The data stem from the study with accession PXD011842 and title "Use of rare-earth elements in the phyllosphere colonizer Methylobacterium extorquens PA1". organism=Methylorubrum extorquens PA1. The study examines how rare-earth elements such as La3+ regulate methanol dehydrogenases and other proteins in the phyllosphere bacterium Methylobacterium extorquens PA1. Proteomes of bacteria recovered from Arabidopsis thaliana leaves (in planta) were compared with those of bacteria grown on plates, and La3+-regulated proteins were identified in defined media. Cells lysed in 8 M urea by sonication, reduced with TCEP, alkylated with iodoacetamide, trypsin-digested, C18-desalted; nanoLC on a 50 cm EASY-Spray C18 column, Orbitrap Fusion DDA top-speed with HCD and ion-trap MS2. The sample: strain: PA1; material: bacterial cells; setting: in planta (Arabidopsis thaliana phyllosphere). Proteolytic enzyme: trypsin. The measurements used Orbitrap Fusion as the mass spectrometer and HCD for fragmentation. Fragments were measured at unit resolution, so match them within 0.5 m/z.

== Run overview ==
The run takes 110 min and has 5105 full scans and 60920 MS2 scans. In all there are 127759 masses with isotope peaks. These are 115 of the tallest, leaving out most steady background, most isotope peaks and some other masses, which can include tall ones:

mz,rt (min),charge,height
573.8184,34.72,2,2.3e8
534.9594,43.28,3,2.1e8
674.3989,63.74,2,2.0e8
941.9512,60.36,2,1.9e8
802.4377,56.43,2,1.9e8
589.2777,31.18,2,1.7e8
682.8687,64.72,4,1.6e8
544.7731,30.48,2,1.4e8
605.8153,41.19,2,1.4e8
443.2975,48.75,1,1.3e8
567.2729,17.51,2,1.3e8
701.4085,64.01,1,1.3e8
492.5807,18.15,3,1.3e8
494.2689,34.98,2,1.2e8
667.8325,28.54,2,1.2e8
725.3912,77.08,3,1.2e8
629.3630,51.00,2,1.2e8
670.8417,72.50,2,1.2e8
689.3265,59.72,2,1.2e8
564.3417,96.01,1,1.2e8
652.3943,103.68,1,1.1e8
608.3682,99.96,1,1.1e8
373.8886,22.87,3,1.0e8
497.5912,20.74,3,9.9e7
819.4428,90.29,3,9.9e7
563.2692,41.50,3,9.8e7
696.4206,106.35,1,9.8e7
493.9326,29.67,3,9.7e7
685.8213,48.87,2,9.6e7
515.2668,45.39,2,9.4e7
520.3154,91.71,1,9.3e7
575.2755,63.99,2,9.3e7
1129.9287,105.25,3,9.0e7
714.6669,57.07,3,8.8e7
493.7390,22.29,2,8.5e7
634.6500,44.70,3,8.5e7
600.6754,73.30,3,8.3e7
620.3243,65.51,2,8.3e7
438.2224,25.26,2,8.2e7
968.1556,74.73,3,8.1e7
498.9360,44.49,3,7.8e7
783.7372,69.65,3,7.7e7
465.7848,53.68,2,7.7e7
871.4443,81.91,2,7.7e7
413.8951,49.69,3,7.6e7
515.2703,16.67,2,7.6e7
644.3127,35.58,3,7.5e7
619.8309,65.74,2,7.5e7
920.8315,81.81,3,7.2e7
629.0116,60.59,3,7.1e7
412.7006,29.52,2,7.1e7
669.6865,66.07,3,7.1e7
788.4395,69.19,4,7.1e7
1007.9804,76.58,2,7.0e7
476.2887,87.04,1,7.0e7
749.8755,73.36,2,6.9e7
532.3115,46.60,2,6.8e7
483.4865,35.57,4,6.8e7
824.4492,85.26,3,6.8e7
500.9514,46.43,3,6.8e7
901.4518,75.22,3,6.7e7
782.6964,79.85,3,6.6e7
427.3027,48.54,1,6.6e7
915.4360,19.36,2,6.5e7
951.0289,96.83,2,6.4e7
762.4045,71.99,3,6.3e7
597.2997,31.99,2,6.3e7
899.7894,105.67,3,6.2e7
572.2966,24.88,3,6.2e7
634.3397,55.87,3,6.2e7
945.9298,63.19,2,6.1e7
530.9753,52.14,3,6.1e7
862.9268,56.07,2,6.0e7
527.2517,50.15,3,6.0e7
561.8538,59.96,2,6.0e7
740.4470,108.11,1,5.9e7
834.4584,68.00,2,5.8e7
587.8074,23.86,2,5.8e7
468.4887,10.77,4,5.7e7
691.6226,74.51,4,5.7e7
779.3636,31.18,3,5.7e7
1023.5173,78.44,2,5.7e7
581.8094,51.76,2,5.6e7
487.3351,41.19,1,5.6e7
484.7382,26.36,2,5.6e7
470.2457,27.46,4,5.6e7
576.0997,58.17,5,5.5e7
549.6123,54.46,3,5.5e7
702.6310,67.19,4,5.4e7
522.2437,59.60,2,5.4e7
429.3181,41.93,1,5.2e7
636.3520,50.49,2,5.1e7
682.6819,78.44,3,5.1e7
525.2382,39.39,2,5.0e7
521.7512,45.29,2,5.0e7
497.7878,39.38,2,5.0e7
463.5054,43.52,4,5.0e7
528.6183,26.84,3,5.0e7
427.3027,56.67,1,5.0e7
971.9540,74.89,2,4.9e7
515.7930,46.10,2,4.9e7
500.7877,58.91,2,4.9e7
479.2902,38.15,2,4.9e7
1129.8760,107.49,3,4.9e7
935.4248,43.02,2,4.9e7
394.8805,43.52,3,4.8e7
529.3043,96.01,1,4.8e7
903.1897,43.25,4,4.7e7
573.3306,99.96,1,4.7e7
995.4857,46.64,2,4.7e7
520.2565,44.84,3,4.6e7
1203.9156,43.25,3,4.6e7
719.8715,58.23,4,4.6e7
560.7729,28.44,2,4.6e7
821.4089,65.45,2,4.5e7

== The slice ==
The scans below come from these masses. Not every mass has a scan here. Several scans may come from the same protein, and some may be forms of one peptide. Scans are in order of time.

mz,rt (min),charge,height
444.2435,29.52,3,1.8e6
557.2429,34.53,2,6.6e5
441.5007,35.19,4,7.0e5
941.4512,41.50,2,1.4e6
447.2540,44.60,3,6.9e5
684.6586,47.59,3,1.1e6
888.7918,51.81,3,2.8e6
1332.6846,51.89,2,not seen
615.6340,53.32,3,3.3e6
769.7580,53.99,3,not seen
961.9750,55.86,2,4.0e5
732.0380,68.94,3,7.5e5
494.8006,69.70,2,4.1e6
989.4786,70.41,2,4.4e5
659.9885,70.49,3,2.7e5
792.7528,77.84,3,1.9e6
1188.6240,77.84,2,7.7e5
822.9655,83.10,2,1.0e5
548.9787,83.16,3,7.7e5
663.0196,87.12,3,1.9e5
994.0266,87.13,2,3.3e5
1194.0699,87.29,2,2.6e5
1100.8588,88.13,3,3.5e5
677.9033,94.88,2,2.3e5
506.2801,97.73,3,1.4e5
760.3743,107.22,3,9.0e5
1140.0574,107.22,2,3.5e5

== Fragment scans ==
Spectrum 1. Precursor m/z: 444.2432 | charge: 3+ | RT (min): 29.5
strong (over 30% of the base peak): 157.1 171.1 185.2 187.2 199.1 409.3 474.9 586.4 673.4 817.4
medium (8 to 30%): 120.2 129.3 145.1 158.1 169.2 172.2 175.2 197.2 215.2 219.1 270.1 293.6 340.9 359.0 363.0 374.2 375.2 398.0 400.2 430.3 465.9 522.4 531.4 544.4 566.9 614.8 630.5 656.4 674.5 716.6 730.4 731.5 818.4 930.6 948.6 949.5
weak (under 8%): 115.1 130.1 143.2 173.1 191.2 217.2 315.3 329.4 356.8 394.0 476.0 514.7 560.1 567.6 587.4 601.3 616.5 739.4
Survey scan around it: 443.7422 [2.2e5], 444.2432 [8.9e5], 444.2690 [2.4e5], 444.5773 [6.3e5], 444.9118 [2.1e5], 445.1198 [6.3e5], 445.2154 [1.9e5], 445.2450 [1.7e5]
Leading candidate: VVALMSGSPDKAR
ID confidence: 0.99
Annotation: y1-H2O 157.1, a2 171.1, y1 175.2, b2 199.1, b3 270.1, y7-H2O++ 356.8, y3 374.2, y8++ 409.3, y9-H2O++ 465.9, y9++ 474.9, y10-H2O++ 522.4, y10++ 531.4, y11++ 566.9, y5 586.4, y5 13C 587.4, b6 601.3, y12++ 616.5, y6 673.4, y6 13C 674.5, y7 730.4, y7 13C 731.5, y8 817.4, y8 13C 818.4, y9 948.6

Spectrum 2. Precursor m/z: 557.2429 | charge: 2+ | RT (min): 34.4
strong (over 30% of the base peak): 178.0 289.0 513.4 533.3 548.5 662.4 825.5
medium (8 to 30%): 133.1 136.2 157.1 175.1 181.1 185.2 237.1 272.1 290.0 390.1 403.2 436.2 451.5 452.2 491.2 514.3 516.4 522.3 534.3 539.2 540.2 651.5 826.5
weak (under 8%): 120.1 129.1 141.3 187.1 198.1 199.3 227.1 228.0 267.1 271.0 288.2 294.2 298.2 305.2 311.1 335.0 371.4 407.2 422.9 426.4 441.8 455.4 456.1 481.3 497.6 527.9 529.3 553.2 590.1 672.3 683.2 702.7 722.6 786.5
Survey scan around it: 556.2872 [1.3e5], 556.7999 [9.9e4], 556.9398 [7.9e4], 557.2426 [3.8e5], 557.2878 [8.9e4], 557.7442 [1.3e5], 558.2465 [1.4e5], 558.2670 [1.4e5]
Leading candidate: C(cam)QYEPFNR
ID confidence: 0.99
Annotation: imm. F 120.1, a1 133.1, imm. Y 136.2, y1-H2O 157.1, y1 175.1, b2-H2O 271.0, b2-NH3 272.1, b2 or y2 289.0, y3 436.2, b3 452.2, y4 533.3, y4 13C 534.3, p-H2O++ 548.5, y5 662.4, y6 825.5, y6 13C 826.5

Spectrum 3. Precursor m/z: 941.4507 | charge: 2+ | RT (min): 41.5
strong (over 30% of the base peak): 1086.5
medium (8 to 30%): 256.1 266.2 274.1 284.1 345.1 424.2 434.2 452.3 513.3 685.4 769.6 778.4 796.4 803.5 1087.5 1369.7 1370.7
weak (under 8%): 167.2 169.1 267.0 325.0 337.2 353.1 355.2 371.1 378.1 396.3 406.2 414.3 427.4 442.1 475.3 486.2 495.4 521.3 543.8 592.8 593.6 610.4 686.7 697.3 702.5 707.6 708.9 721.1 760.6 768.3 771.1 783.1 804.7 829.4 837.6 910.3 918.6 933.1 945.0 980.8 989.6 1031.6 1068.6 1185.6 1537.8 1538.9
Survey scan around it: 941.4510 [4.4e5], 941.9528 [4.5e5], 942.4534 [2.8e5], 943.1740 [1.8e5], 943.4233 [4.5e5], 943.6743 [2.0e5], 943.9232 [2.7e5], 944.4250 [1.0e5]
Leading candidate: ASDAPAPSVPADTGAVQGDR
ID confidence: 0.99
Annotation: b3-H2O 256.1, b3 274.1, b4 345.1, a5 414.3, b5-H2O 424.2, b5 442.1, y4 475.3, b6 513.3, y11++ 543.8, b7 610.4, y14++ or y7-NH3 685.4, b8 697.3, y15++ 721.1, a9 768.3, y16++ 769.6, b9-H2O 778.4, b9 796.4, y8 803.5, y8 13C 804.7, y9 918.6, y11-H2O 1068.6, y11 1086.5, y11 13C 1087.5, y12 1185.6, y14 1369.7, y14 13C 1370.7, y16 1537.8, y16 13C 1538.9

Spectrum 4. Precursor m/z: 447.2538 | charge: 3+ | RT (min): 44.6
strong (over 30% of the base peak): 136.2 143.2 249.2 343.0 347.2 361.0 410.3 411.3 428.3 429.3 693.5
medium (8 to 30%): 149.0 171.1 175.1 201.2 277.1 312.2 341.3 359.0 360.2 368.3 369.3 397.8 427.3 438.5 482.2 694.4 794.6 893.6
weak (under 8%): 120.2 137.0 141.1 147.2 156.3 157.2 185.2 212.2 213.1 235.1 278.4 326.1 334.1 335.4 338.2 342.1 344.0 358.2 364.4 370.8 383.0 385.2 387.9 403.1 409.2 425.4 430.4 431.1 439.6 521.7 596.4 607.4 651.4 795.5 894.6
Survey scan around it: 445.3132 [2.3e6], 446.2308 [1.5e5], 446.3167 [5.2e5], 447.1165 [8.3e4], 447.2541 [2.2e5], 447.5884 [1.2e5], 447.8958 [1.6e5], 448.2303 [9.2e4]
Leading candidate: AVYIVTPNGLHR
ID confidence: 0.99
Annotation: imm. Y 136.2, a2 143.2, b2 171.1, y1 175.1, y2 312.2, y6++ 347.2, y7++ 397.8, y3 425.4, b4-H2O or b8++ 429.3, y8-H2O++ 438.5, y4 482.2, y5 596.4, y6 693.5, y6 13C 694.4, y7 794.6, y7 13C 795.5, y8 893.6, y8 13C 894.6

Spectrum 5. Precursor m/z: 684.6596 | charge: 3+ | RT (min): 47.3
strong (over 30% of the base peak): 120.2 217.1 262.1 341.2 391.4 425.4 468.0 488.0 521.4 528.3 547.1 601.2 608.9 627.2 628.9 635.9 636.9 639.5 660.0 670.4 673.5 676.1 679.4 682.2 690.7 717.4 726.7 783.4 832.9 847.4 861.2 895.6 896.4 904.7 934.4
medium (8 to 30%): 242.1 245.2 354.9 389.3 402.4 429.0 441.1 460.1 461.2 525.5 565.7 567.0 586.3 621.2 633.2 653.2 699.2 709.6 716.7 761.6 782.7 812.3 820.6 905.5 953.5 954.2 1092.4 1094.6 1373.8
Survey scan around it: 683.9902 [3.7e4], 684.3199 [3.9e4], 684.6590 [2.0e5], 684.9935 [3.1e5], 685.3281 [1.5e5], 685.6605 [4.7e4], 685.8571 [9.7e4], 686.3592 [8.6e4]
Leading candidate: FPSGVIAQC(cam)GTSYGVHESR
ID confidence: 0.99
Annotation: imm. F 120.2, a2 217.1, y2 262.1, b4 389.3, y3 391.4, a5 460.1, b5 488.0, y4 528.3, y10++ 547.1, b6 601.2, y5 627.2, y18+++ 635.9, y12++ 690.7, y13++ 726.7, y14++ 782.7, y15++ 832.9, y7 847.4, y16++ 861.2, y17++ 904.7, y8 934.4, y10 1092.4

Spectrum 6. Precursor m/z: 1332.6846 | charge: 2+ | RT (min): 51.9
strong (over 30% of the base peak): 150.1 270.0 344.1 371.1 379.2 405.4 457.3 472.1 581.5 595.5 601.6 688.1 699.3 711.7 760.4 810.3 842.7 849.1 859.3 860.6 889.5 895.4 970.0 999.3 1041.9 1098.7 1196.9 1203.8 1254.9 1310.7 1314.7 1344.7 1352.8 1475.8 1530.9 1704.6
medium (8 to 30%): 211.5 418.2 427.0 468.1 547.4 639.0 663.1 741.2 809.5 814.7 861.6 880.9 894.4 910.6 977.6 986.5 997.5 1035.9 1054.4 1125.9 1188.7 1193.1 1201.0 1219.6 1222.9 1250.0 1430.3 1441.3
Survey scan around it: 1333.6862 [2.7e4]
Leading candidate: SGQPVTVGPLAGTGQGADATRGPALEEK
ID confidence: 0.60
Next best: none of these, probability 0.40
Annotation: y3 405.4, y20++ 970.0, y23++ 1098.7, y25++ 1196.9, b14 1222.9, y13 1314.7

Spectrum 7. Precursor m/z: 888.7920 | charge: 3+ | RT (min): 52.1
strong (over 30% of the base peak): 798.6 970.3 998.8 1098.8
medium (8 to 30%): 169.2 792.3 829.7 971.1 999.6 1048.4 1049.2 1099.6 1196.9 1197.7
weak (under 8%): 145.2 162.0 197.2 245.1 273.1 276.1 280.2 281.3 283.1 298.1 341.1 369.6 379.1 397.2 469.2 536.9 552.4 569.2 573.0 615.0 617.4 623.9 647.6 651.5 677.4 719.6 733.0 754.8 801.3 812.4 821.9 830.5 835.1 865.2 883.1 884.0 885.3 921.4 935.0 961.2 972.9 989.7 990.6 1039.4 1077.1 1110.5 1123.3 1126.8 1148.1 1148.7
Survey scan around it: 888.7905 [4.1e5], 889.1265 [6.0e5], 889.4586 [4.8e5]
Leading candidate: SGQPVTVGPLAGTGQGADATRGPALEEK
ID confidence: 0.99
Annotation: b2 145.2, a3 245.1, b3 273.1, y2 276.1, b5 469.2, b6-H2O 552.4, y25+++ 798.6, y17++ 829.7, y18++ 865.2, y19++ 921.4, y20++ 970.3, y21++ 998.8, y22++ 1048.4, y23++ 1098.8, y24++ 1148.1, y25++ 1196.9

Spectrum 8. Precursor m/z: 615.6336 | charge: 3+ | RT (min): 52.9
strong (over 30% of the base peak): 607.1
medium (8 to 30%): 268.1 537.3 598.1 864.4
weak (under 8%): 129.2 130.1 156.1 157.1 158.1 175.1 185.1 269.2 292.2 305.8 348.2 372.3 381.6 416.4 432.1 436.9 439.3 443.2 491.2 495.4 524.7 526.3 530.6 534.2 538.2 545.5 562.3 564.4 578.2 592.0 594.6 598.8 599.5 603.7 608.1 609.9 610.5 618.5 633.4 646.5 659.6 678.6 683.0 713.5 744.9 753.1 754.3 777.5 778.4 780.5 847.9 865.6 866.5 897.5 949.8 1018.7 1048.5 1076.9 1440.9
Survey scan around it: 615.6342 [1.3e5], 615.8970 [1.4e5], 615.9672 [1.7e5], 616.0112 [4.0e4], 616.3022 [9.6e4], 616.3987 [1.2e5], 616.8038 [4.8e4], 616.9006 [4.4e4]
Leading candidate: no peptide assigned

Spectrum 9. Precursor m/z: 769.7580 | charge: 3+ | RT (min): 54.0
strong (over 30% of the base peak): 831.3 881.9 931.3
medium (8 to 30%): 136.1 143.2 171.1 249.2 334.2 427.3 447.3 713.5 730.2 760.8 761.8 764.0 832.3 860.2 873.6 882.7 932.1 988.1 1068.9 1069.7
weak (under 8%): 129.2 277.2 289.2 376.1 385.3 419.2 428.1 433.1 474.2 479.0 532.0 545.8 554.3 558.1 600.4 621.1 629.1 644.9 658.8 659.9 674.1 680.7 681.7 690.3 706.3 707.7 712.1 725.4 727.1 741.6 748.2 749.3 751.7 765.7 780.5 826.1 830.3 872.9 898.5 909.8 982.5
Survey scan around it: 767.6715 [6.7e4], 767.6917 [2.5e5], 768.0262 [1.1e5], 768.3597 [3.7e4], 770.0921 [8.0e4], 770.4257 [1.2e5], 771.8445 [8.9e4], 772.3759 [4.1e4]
Leading candidate: AVYIVTPNGLHRDNVLAAAGAGK
ID confidence: 0.90
Annotation: imm. Y 136.1, a2 143.2, b2 171.1, b3 334.2, y13+++ or y10-H2O++ 427.3, b4 447.3, y6 474.2, y21+++ 713.5, y15++ 725.4, p-H2O+++ 764.0, y17++ 831.3, y18++ or b16++ 881.9, b9-NH3 898.5, y19++ 931.3, y21++ 1068.9

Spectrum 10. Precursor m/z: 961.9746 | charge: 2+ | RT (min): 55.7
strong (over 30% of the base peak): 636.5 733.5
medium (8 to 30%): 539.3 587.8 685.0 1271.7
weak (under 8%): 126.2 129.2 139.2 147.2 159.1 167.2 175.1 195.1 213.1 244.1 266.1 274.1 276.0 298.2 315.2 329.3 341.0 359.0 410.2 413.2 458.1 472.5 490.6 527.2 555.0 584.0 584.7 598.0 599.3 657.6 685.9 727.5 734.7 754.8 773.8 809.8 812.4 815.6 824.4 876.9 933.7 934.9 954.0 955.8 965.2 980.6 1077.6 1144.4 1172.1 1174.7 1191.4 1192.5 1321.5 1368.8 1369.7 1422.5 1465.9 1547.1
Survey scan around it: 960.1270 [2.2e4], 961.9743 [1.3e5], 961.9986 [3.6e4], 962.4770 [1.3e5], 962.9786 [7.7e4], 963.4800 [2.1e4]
Leading candidate: DAGDVPPPPPPAPMPPSQR
ID confidence: 0.99
Annotation: a2 159.1, y1 175.1, b3 244.1, b4-H2O 341.0, b4 359.0, b5 458.1, a6 527.2, y10++ 539.3, y11++ 587.8, y12++ 636.5, y13++ 685.0, y14++ 733.5, y7 812.4, y10 1077.6, y11 1174.7, y12 1271.7, y13 1368.8, y13 13C 1369.7, y14 1465.9

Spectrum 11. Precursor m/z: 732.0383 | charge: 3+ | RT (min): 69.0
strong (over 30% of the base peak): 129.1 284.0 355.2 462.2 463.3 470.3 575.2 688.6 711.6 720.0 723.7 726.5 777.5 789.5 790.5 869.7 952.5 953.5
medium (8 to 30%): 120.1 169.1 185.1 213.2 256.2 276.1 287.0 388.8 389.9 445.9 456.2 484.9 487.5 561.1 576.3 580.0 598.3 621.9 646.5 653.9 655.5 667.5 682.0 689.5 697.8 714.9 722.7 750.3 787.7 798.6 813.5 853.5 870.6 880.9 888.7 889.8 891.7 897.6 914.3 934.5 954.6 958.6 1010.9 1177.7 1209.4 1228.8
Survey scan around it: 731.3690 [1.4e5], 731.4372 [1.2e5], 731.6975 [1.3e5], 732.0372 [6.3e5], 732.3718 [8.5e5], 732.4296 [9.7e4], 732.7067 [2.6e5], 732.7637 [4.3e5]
Leading candidate: ELHEETNVPADAVTLLGETR
ID confidence: 0.99
Annotation: y2 276.1, y4 462.2, y4 13C 463.3, b10++ 561.1, y5 575.2, y12++ 621.9, b12++ 653.9, y6 688.6, p-H2O+++ 726.5, y7 789.5, y7 13C 790.5, b7 853.5, y8 888.7, y8 13C 889.8, b8-H2O 934.5, b8 952.5, b8 13C 953.5, b19++ 1010.9

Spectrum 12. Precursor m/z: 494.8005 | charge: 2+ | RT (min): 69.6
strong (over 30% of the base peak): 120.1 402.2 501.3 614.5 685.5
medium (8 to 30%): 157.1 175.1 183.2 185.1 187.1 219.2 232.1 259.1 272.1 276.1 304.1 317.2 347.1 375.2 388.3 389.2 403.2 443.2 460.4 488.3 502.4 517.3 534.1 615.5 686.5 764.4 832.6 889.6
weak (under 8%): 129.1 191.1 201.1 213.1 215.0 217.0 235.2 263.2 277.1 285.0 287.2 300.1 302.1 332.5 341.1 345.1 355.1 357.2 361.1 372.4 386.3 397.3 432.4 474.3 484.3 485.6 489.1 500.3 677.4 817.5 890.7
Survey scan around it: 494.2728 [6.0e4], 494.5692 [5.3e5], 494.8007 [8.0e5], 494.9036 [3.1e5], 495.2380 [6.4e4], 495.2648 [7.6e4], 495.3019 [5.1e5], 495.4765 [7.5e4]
Leading candidate: VGFAIVGLGR
ID confidence: 0.99
Annotation: imm. F 120.1, a2 129.1, b2 157.1, y1 175.1, y2 232.1, a3 276.1, b3-NH3 287.2, b3 304.1, y3 345.1, a4 347.1, b4-H2O 357.2, b4 375.2, y4 402.2, y4 13C 403.2, y5-NH3 484.3, b5 488.3, y5 501.3, y5 13C 502.4, y6 614.5, y6 13C 615.5, y7 685.5, y7 13C 686.5, y8 832.6, y9 889.6, y9 13C 890.7

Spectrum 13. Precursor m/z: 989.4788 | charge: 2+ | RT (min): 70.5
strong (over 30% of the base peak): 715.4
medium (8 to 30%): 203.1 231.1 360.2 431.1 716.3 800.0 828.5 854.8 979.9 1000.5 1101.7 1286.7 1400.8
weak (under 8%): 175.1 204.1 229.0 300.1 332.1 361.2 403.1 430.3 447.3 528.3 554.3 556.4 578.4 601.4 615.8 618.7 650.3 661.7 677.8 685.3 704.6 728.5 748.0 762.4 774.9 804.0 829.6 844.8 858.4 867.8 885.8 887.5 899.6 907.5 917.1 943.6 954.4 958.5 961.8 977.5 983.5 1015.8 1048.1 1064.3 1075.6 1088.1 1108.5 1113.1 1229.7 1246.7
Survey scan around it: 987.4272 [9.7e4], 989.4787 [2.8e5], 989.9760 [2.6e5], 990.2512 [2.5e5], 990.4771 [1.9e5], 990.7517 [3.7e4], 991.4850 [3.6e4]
Leading candidate: MVEAFNGQTTALPEQWR
ID confidence: 0.99
Annotation: y1 175.1, a2 203.1, b2 231.1, b3 360.2, a4 403.1, b4 431.1, b5 578.4, y4-NH3 601.4, y5 715.4, y5 13C 716.3, y6 828.5, y6 13C 829.6, y7 899.6, y8-NH3 983.5, y8 1000.5, y9 1101.7, y10 1229.7, b12-NH3 1246.7, y11 1286.7, y12 1400.8

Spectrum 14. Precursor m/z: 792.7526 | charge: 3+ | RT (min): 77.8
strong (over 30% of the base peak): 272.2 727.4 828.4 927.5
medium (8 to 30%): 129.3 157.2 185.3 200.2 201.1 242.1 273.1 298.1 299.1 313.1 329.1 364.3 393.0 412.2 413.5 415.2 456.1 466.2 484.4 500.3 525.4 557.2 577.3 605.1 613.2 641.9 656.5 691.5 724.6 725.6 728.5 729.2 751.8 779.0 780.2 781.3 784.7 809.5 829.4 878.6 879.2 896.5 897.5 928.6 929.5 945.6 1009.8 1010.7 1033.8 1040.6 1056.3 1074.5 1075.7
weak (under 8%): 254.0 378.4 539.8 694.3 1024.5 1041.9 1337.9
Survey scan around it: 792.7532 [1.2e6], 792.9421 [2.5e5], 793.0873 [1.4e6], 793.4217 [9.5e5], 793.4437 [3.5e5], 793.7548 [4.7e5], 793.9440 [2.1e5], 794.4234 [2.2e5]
Leading candidate: ALLGEEPVSIQAQIVTPENDPR
ID confidence: 0.99
Annotation: a2 or y1-H2O 157.2, y2 272.2, y6++ 364.3, b5-H2O 466.2, b5 484.4, b12++ 605.1, b14++ 725.6, y6 727.4, y6 13C 728.5, y14++ 784.7, b8 809.5, y7 828.4, y7 13C 829.4, b9-H2O 878.6, b9 896.5, y8 927.5, y8 13C 928.6, y9 1040.6

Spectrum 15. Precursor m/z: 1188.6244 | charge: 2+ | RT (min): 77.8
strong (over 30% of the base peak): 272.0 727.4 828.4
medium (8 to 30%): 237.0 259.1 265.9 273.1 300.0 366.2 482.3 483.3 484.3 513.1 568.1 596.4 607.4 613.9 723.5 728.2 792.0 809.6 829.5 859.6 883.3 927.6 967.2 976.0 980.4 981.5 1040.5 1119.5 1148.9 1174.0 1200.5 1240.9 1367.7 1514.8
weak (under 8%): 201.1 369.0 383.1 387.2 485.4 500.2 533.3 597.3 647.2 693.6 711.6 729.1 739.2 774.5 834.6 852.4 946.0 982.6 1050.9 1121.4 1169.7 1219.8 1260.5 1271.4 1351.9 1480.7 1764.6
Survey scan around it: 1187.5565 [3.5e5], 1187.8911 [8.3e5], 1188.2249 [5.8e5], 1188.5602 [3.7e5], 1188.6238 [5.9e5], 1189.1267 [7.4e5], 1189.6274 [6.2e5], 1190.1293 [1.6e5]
The same neutral mass as scan 14, at another charge and at about the same time. The peaks in common include scan 14's b8, y2, y6, y7, y8 and y9.
Leading candidate: ALLGEEPVSIQAQIVTPENDPR
ID confidence: 0.90
Annotation: y2 272.0, y3 387.2, y6 727.4, y6 13C 728.2, b8 809.6, y7 828.4, y7 13C 829.5, y8 927.6, y9 1040.5, b11-H2O 1119.5, y12 1367.7, y13 1480.7

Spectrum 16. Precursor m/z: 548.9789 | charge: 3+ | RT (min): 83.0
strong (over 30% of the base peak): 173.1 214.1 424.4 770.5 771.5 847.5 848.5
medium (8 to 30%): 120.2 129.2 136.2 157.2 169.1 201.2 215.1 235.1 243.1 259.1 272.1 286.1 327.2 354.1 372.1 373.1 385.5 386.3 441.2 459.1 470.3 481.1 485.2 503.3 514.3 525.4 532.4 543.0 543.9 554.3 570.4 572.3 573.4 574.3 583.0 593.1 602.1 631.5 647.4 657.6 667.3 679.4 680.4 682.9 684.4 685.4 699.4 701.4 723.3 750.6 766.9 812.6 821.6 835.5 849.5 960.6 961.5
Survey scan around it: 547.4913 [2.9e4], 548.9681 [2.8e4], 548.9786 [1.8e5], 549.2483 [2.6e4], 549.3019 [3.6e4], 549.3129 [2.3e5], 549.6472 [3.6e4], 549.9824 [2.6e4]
Leading candidate: LSLEEILPAFGEAKK
ID confidence: 0.99
Annotation: imm. F 120.2, a2 173.1, b2 201.2, y8++ 424.4, y9++ 481.1, y5 532.4, b5-H2O 554.3, b5 572.3, y11++ 602.1, y6 679.4, y6 13C 680.4, b6 685.4, y13++ 723.3, y8 847.5, y8 13C 848.5, y9 960.6

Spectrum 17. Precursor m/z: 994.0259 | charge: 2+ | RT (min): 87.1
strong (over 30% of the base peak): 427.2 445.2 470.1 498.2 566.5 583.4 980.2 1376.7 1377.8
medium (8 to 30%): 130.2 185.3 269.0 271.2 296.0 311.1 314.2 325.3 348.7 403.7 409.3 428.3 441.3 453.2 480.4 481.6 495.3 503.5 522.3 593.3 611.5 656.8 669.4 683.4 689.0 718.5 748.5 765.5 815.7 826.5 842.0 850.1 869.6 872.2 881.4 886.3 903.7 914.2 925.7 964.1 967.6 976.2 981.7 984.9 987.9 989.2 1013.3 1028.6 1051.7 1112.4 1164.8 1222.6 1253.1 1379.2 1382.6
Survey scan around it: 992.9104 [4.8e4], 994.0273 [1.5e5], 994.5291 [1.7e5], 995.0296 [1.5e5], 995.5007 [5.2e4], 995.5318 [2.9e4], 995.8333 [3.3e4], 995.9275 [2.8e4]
Leading candidate: ALAGGGALPDIGLYC(cam)LNGVR
ID confidence: 0.90
Annotation: y3-NH3 314.2, b6-H2O 409.3, b6 427.2, b6 13C 428.3, y4 445.2, b7 498.2, b8-H2O 593.3, y12++ 689.0, y6 718.5, y7 881.4, y10 1164.8, y12 1376.7, y12 13C 1377.8

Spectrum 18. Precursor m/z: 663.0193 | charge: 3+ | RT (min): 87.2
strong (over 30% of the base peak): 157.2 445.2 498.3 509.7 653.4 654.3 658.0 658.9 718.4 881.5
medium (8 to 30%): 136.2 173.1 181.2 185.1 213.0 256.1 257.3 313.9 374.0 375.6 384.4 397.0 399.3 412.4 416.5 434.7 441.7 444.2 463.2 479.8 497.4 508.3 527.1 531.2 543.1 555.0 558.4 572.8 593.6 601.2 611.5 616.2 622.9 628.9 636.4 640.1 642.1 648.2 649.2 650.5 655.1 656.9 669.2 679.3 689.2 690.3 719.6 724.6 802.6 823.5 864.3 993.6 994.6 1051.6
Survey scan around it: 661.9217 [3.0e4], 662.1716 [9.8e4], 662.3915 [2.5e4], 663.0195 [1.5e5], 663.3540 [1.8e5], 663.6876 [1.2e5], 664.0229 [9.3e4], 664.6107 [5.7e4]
The same neutral mass as scan 17, in a different charge state and at about the same time. Shared peaks include that scan's b7, y4, y6, y7 and y12++.
Leading candidate: ALAGGGALPDIGLYC(cam)LNGVR
ID confidence: 0.99
Annotation: imm. Y 136.2, a2 or y1-H2O 157.2, b2 185.1, b10++ 412.4, y4 445.2, b12++ 497.4, b7 498.3, y5 558.4, b8 611.5, y12++ 689.2, y6 718.4, b10 823.5, y7 881.5, b12 993.6, y9 1051.6

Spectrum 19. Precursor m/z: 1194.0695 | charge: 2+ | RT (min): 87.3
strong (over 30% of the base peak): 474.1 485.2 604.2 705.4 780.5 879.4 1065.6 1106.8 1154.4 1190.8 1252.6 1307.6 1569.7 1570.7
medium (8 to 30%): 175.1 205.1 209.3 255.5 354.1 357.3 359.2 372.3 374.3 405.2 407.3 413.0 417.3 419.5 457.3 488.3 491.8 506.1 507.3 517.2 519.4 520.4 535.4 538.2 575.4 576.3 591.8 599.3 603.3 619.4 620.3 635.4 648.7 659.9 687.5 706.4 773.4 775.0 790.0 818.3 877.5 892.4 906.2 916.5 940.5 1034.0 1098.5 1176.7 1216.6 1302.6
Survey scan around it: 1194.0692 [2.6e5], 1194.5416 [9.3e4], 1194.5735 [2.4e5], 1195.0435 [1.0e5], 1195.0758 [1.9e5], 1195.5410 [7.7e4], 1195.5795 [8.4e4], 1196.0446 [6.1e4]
Leading candidate: ITAAQYGIPADAIYGYDQWDR
ID confidence: 0.90
Annotation: y1 175.1, b4 357.3, a5 457.3, b5 485.2, y4 604.2, b7-H2O 687.5, b7 705.4, b8 818.3, b12-H2O 1154.4, y13 1569.7

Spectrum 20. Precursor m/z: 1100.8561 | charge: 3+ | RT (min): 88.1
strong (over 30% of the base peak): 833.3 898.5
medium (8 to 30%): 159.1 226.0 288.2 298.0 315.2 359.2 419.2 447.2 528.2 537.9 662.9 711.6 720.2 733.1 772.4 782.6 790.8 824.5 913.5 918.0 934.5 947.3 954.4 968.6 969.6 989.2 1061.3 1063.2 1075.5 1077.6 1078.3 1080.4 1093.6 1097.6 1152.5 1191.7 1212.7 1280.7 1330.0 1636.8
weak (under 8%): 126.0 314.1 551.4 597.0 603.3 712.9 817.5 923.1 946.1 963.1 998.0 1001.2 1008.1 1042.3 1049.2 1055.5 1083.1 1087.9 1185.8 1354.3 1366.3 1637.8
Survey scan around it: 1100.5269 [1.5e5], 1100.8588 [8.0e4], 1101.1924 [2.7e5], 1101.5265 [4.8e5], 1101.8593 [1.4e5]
Leading candidate: EAGPEHVDGDLAWQMPQGGIDEGEAPLAAALR
ID confidence: 0.90
Annotation: imm. W 159.1, y2 288.2, y3 359.2, b6-H2O 603.3, y7 711.6, y8 782.6, b8-H2O 817.5, y17++ 833.3, y18++ 898.5, y10 968.6, y10 13C 969.6, y20++ 1055.5, b21-H2O++ 1093.6, y11 1097.6, b12 1191.7, y12 1212.7, b15 1636.8, b15 13C 1637.8

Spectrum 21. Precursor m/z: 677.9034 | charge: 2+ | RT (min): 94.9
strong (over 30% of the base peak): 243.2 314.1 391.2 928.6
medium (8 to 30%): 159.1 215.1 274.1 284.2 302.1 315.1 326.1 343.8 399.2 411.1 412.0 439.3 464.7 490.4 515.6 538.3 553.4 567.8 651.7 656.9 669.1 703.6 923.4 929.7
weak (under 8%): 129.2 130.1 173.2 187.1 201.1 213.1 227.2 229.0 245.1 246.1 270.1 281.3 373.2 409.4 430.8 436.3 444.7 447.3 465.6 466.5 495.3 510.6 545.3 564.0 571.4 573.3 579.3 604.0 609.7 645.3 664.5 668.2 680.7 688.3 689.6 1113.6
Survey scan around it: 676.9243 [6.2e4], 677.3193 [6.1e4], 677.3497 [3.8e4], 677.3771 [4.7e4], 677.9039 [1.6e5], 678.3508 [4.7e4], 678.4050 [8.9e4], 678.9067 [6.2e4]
Leading candidate: LEALPDLIVPFK
ID confidence: 0.90
Annotation: y1-H2O 129.2, y1-NH3 130.1, a2 215.1, b2 243.2, b3 314.1, y3-H2O 373.2, y3 391.2, a4 399.2, b4-H2O 409.4, y8++ 464.7, y4 490.4, p-H2O++ 669.1, y8 928.6, y8 13C 929.7

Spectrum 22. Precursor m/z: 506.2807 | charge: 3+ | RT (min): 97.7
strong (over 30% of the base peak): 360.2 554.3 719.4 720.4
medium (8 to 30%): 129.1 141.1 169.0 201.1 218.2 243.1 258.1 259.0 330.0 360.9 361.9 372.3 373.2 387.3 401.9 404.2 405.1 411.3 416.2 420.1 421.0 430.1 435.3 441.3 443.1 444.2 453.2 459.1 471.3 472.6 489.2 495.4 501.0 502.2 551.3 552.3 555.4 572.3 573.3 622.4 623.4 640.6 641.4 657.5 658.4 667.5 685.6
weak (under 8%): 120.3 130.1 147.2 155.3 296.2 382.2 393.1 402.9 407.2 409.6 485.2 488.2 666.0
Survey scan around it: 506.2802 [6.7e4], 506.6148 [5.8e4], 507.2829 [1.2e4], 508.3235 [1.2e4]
Relative to scan 16, the neutral mass is about 128.09 Da lighter. Recurring here: scan 16's b2 and b5. Shifted by that mass, divided by the ion's charge: that scan's y5 to 404.2 (y4 here), y6 to 551.3 (y5 here), y8 to 719.4 (y7 here), y8++ to 360.2 (y7++ here).
Leading candidate: LSLEEILPAFGEAK
ID confidence: 0.99
Annotation: imm. F 120.3, y1-H2O 129.1, y1 147.2, b2 201.1, y2 218.2, b3-H2O 296.2, y7++ 360.2, y4 404.2, y5 551.3, y5 13C 552.3, b5-H2O 554.3, b5-H2O 13C 555.4, b5 572.3, y6 622.4, y7 719.4, y7 13C 720.4

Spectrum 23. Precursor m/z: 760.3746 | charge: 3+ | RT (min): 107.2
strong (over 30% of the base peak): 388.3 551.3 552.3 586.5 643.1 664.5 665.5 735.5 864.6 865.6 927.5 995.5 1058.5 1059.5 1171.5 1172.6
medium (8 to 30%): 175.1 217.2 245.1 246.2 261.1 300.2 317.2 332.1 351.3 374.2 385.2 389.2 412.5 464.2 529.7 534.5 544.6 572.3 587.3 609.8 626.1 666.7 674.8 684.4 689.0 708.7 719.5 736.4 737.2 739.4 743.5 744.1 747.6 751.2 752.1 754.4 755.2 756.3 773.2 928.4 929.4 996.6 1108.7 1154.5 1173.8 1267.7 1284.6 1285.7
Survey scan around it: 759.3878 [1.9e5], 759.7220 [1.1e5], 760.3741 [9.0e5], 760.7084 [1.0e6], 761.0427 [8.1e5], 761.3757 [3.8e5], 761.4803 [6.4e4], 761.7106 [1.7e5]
Leading candidate: TPGEEGLQDMILMEAIYAAAR
ID confidence: 0.98
Annotation: y1 175.1, y3-NH3 300.2, y3 317.2, b4 385.2, y4 388.3, y4 13C 389.2, b10++ 529.7, y5 551.3, y5 13C 552.3, b11++ 586.5, b12++ 643.1, y6 664.5, y6 13C 665.5, b7 684.4, b13++ 708.7, y7 735.5, y7 13C 736.4, p-H2O+++ 754.4, b14++ 773.2, y8 864.6, y8 13C 865.6, b9 927.5, b9 13C 928.4, y9 995.5, y9 13C 996.6, b10 1058.5, y10 1108.7, b11 1171.5, b12-NH3 1267.7, b12 1284.6, b12 13C 1285.7

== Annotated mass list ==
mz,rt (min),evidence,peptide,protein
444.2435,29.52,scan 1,VVALMSGSPDKAR,Putative oxidoreductase (Tat pathway signal) (A0A2N9APL4)
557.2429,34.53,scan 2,C(cam)QYEPFNR,Putative oxidoreductase (Tat pathway signal) (A0A2N9APL4)
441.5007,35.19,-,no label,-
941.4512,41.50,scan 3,ASDAPAPSVPADTGAVQGDR,Putative oxidoreductase (Tat pathway signal) (A0A2N9APL4)
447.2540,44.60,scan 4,AVYIVTPNGLHR,Putative oxidoreductase (Tat pathway signal) (A0A2N9APL4)
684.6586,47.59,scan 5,FPSGVIAQC(cam)GTSYGVHESR,a variant or close relative of Putative oxidoreductase (Tat pathway signal) (A0A2N9APL4)
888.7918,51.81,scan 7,SGQPVTVGPLAGTGQGADATRGPALEEK,Putative oxidoreductase (Tat pathway signal) (A0A2N9APL4)
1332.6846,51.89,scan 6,SGQPVTVGPLAGTGQGADATRGPALEEK (uncertain),"Putative oxidoreductase (Tat pathway signal) (A0A2N9APL4), if the peptide is right"
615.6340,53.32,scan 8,no label,-
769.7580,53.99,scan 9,AVYIVTPNGLHRDNVLAAAGAGK,Putative oxidoreductase (Tat pathway signal) (A0A2N9APL4)
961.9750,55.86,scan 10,DAGDVPPPPPPAPMPPSQR,Putative oxidoreductase (Tat pathway signal) (A0A2N9APL4)
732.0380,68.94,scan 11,ELHEETNVPADAVTLLGETR,rppH
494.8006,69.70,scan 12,VGFAIVGLGR,Putative oxidoreductase (Tat pathway signal) (A0A2N9APL4)
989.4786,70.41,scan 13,MVEAFNGQTTALPEQWR,Putative oxidoreductase (Tat pathway signal) (A0A2N9APL4)
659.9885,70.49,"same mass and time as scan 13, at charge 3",MVEAFNGQTTALPEQWR,Putative oxidoreductase (Tat pathway signal) (A0A2N9APL4)
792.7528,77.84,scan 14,ALLGEEPVSIQAQIVTPENDPR,Putative oxidoreductase (Tat pathway signal) (A0A2N9APL4)
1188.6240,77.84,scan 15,ALLGEEPVSIQAQIVTPENDPR,Putative oxidoreductase (Tat pathway signal) (A0A2N9APL4)
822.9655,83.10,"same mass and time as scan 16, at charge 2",LSLEEILPAFGEAKK,Putative oxidoreductase (Tat pathway signal) (A0A2N9APL4)
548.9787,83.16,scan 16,LSLEEILPAFGEAKK,Putative oxidoreductase (Tat pathway signal) (A0A2N9APL4)
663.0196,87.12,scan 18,ALAGGGALPDIGLYC(cam)LNGVR,Putative oxidoreductase (Tat pathway signal) (A0A2N9APL4)
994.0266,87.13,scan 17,ALAGGGALPDIGLYC(cam)LNGVR,Putative oxidoreductase (Tat pathway signal) (A0A2N9APL4)
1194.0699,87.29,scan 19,ITAAQYGIPADAIYGYDQWDR,Putative oxidoreductase (Tat pathway signal) (A0A2N9APL4)
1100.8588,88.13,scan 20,EAGPEHVDGDLAWQMPQGGIDEGEAPLAAALR,rppH
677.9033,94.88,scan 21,LEALPDLIVPFK,rppH
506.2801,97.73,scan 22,LSLEEILPAFGEAK,Putative oxidoreductase (Tat pathway signal) (A0A2N9APL4)
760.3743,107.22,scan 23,TPGEEGLQDMILMEAIYAAAR,Putative oxidoreductase (Tat pathway signal) (A0A2N9APL4)
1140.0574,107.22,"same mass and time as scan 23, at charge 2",TPGEEGLQDMILMEAIYAAAR,Putative oxidoreductase (Tat pathway signal) (A0A2N9APL4)

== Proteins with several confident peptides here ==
- Scans 1, 2, 3, 4, 5, 7, 9, 10, 12, 13, 14, 15, 16, 17, 18, 19, 22 and 23: 16 peptides of Putative oxidoreductase (Tat pathway signal) (TK0001_2478, A0A2N9APL4, Methylorubrum extorquens) or of its close relatives. Scan 6 may belong here too.
- Scans 11, 20 and 21: 3 peptides of RNA pyrophosphohydrolase (rppH, B7L2B6, Methylorubrum extorquens). These scans cover residues 42-93 and 154-165 of its 195 residues.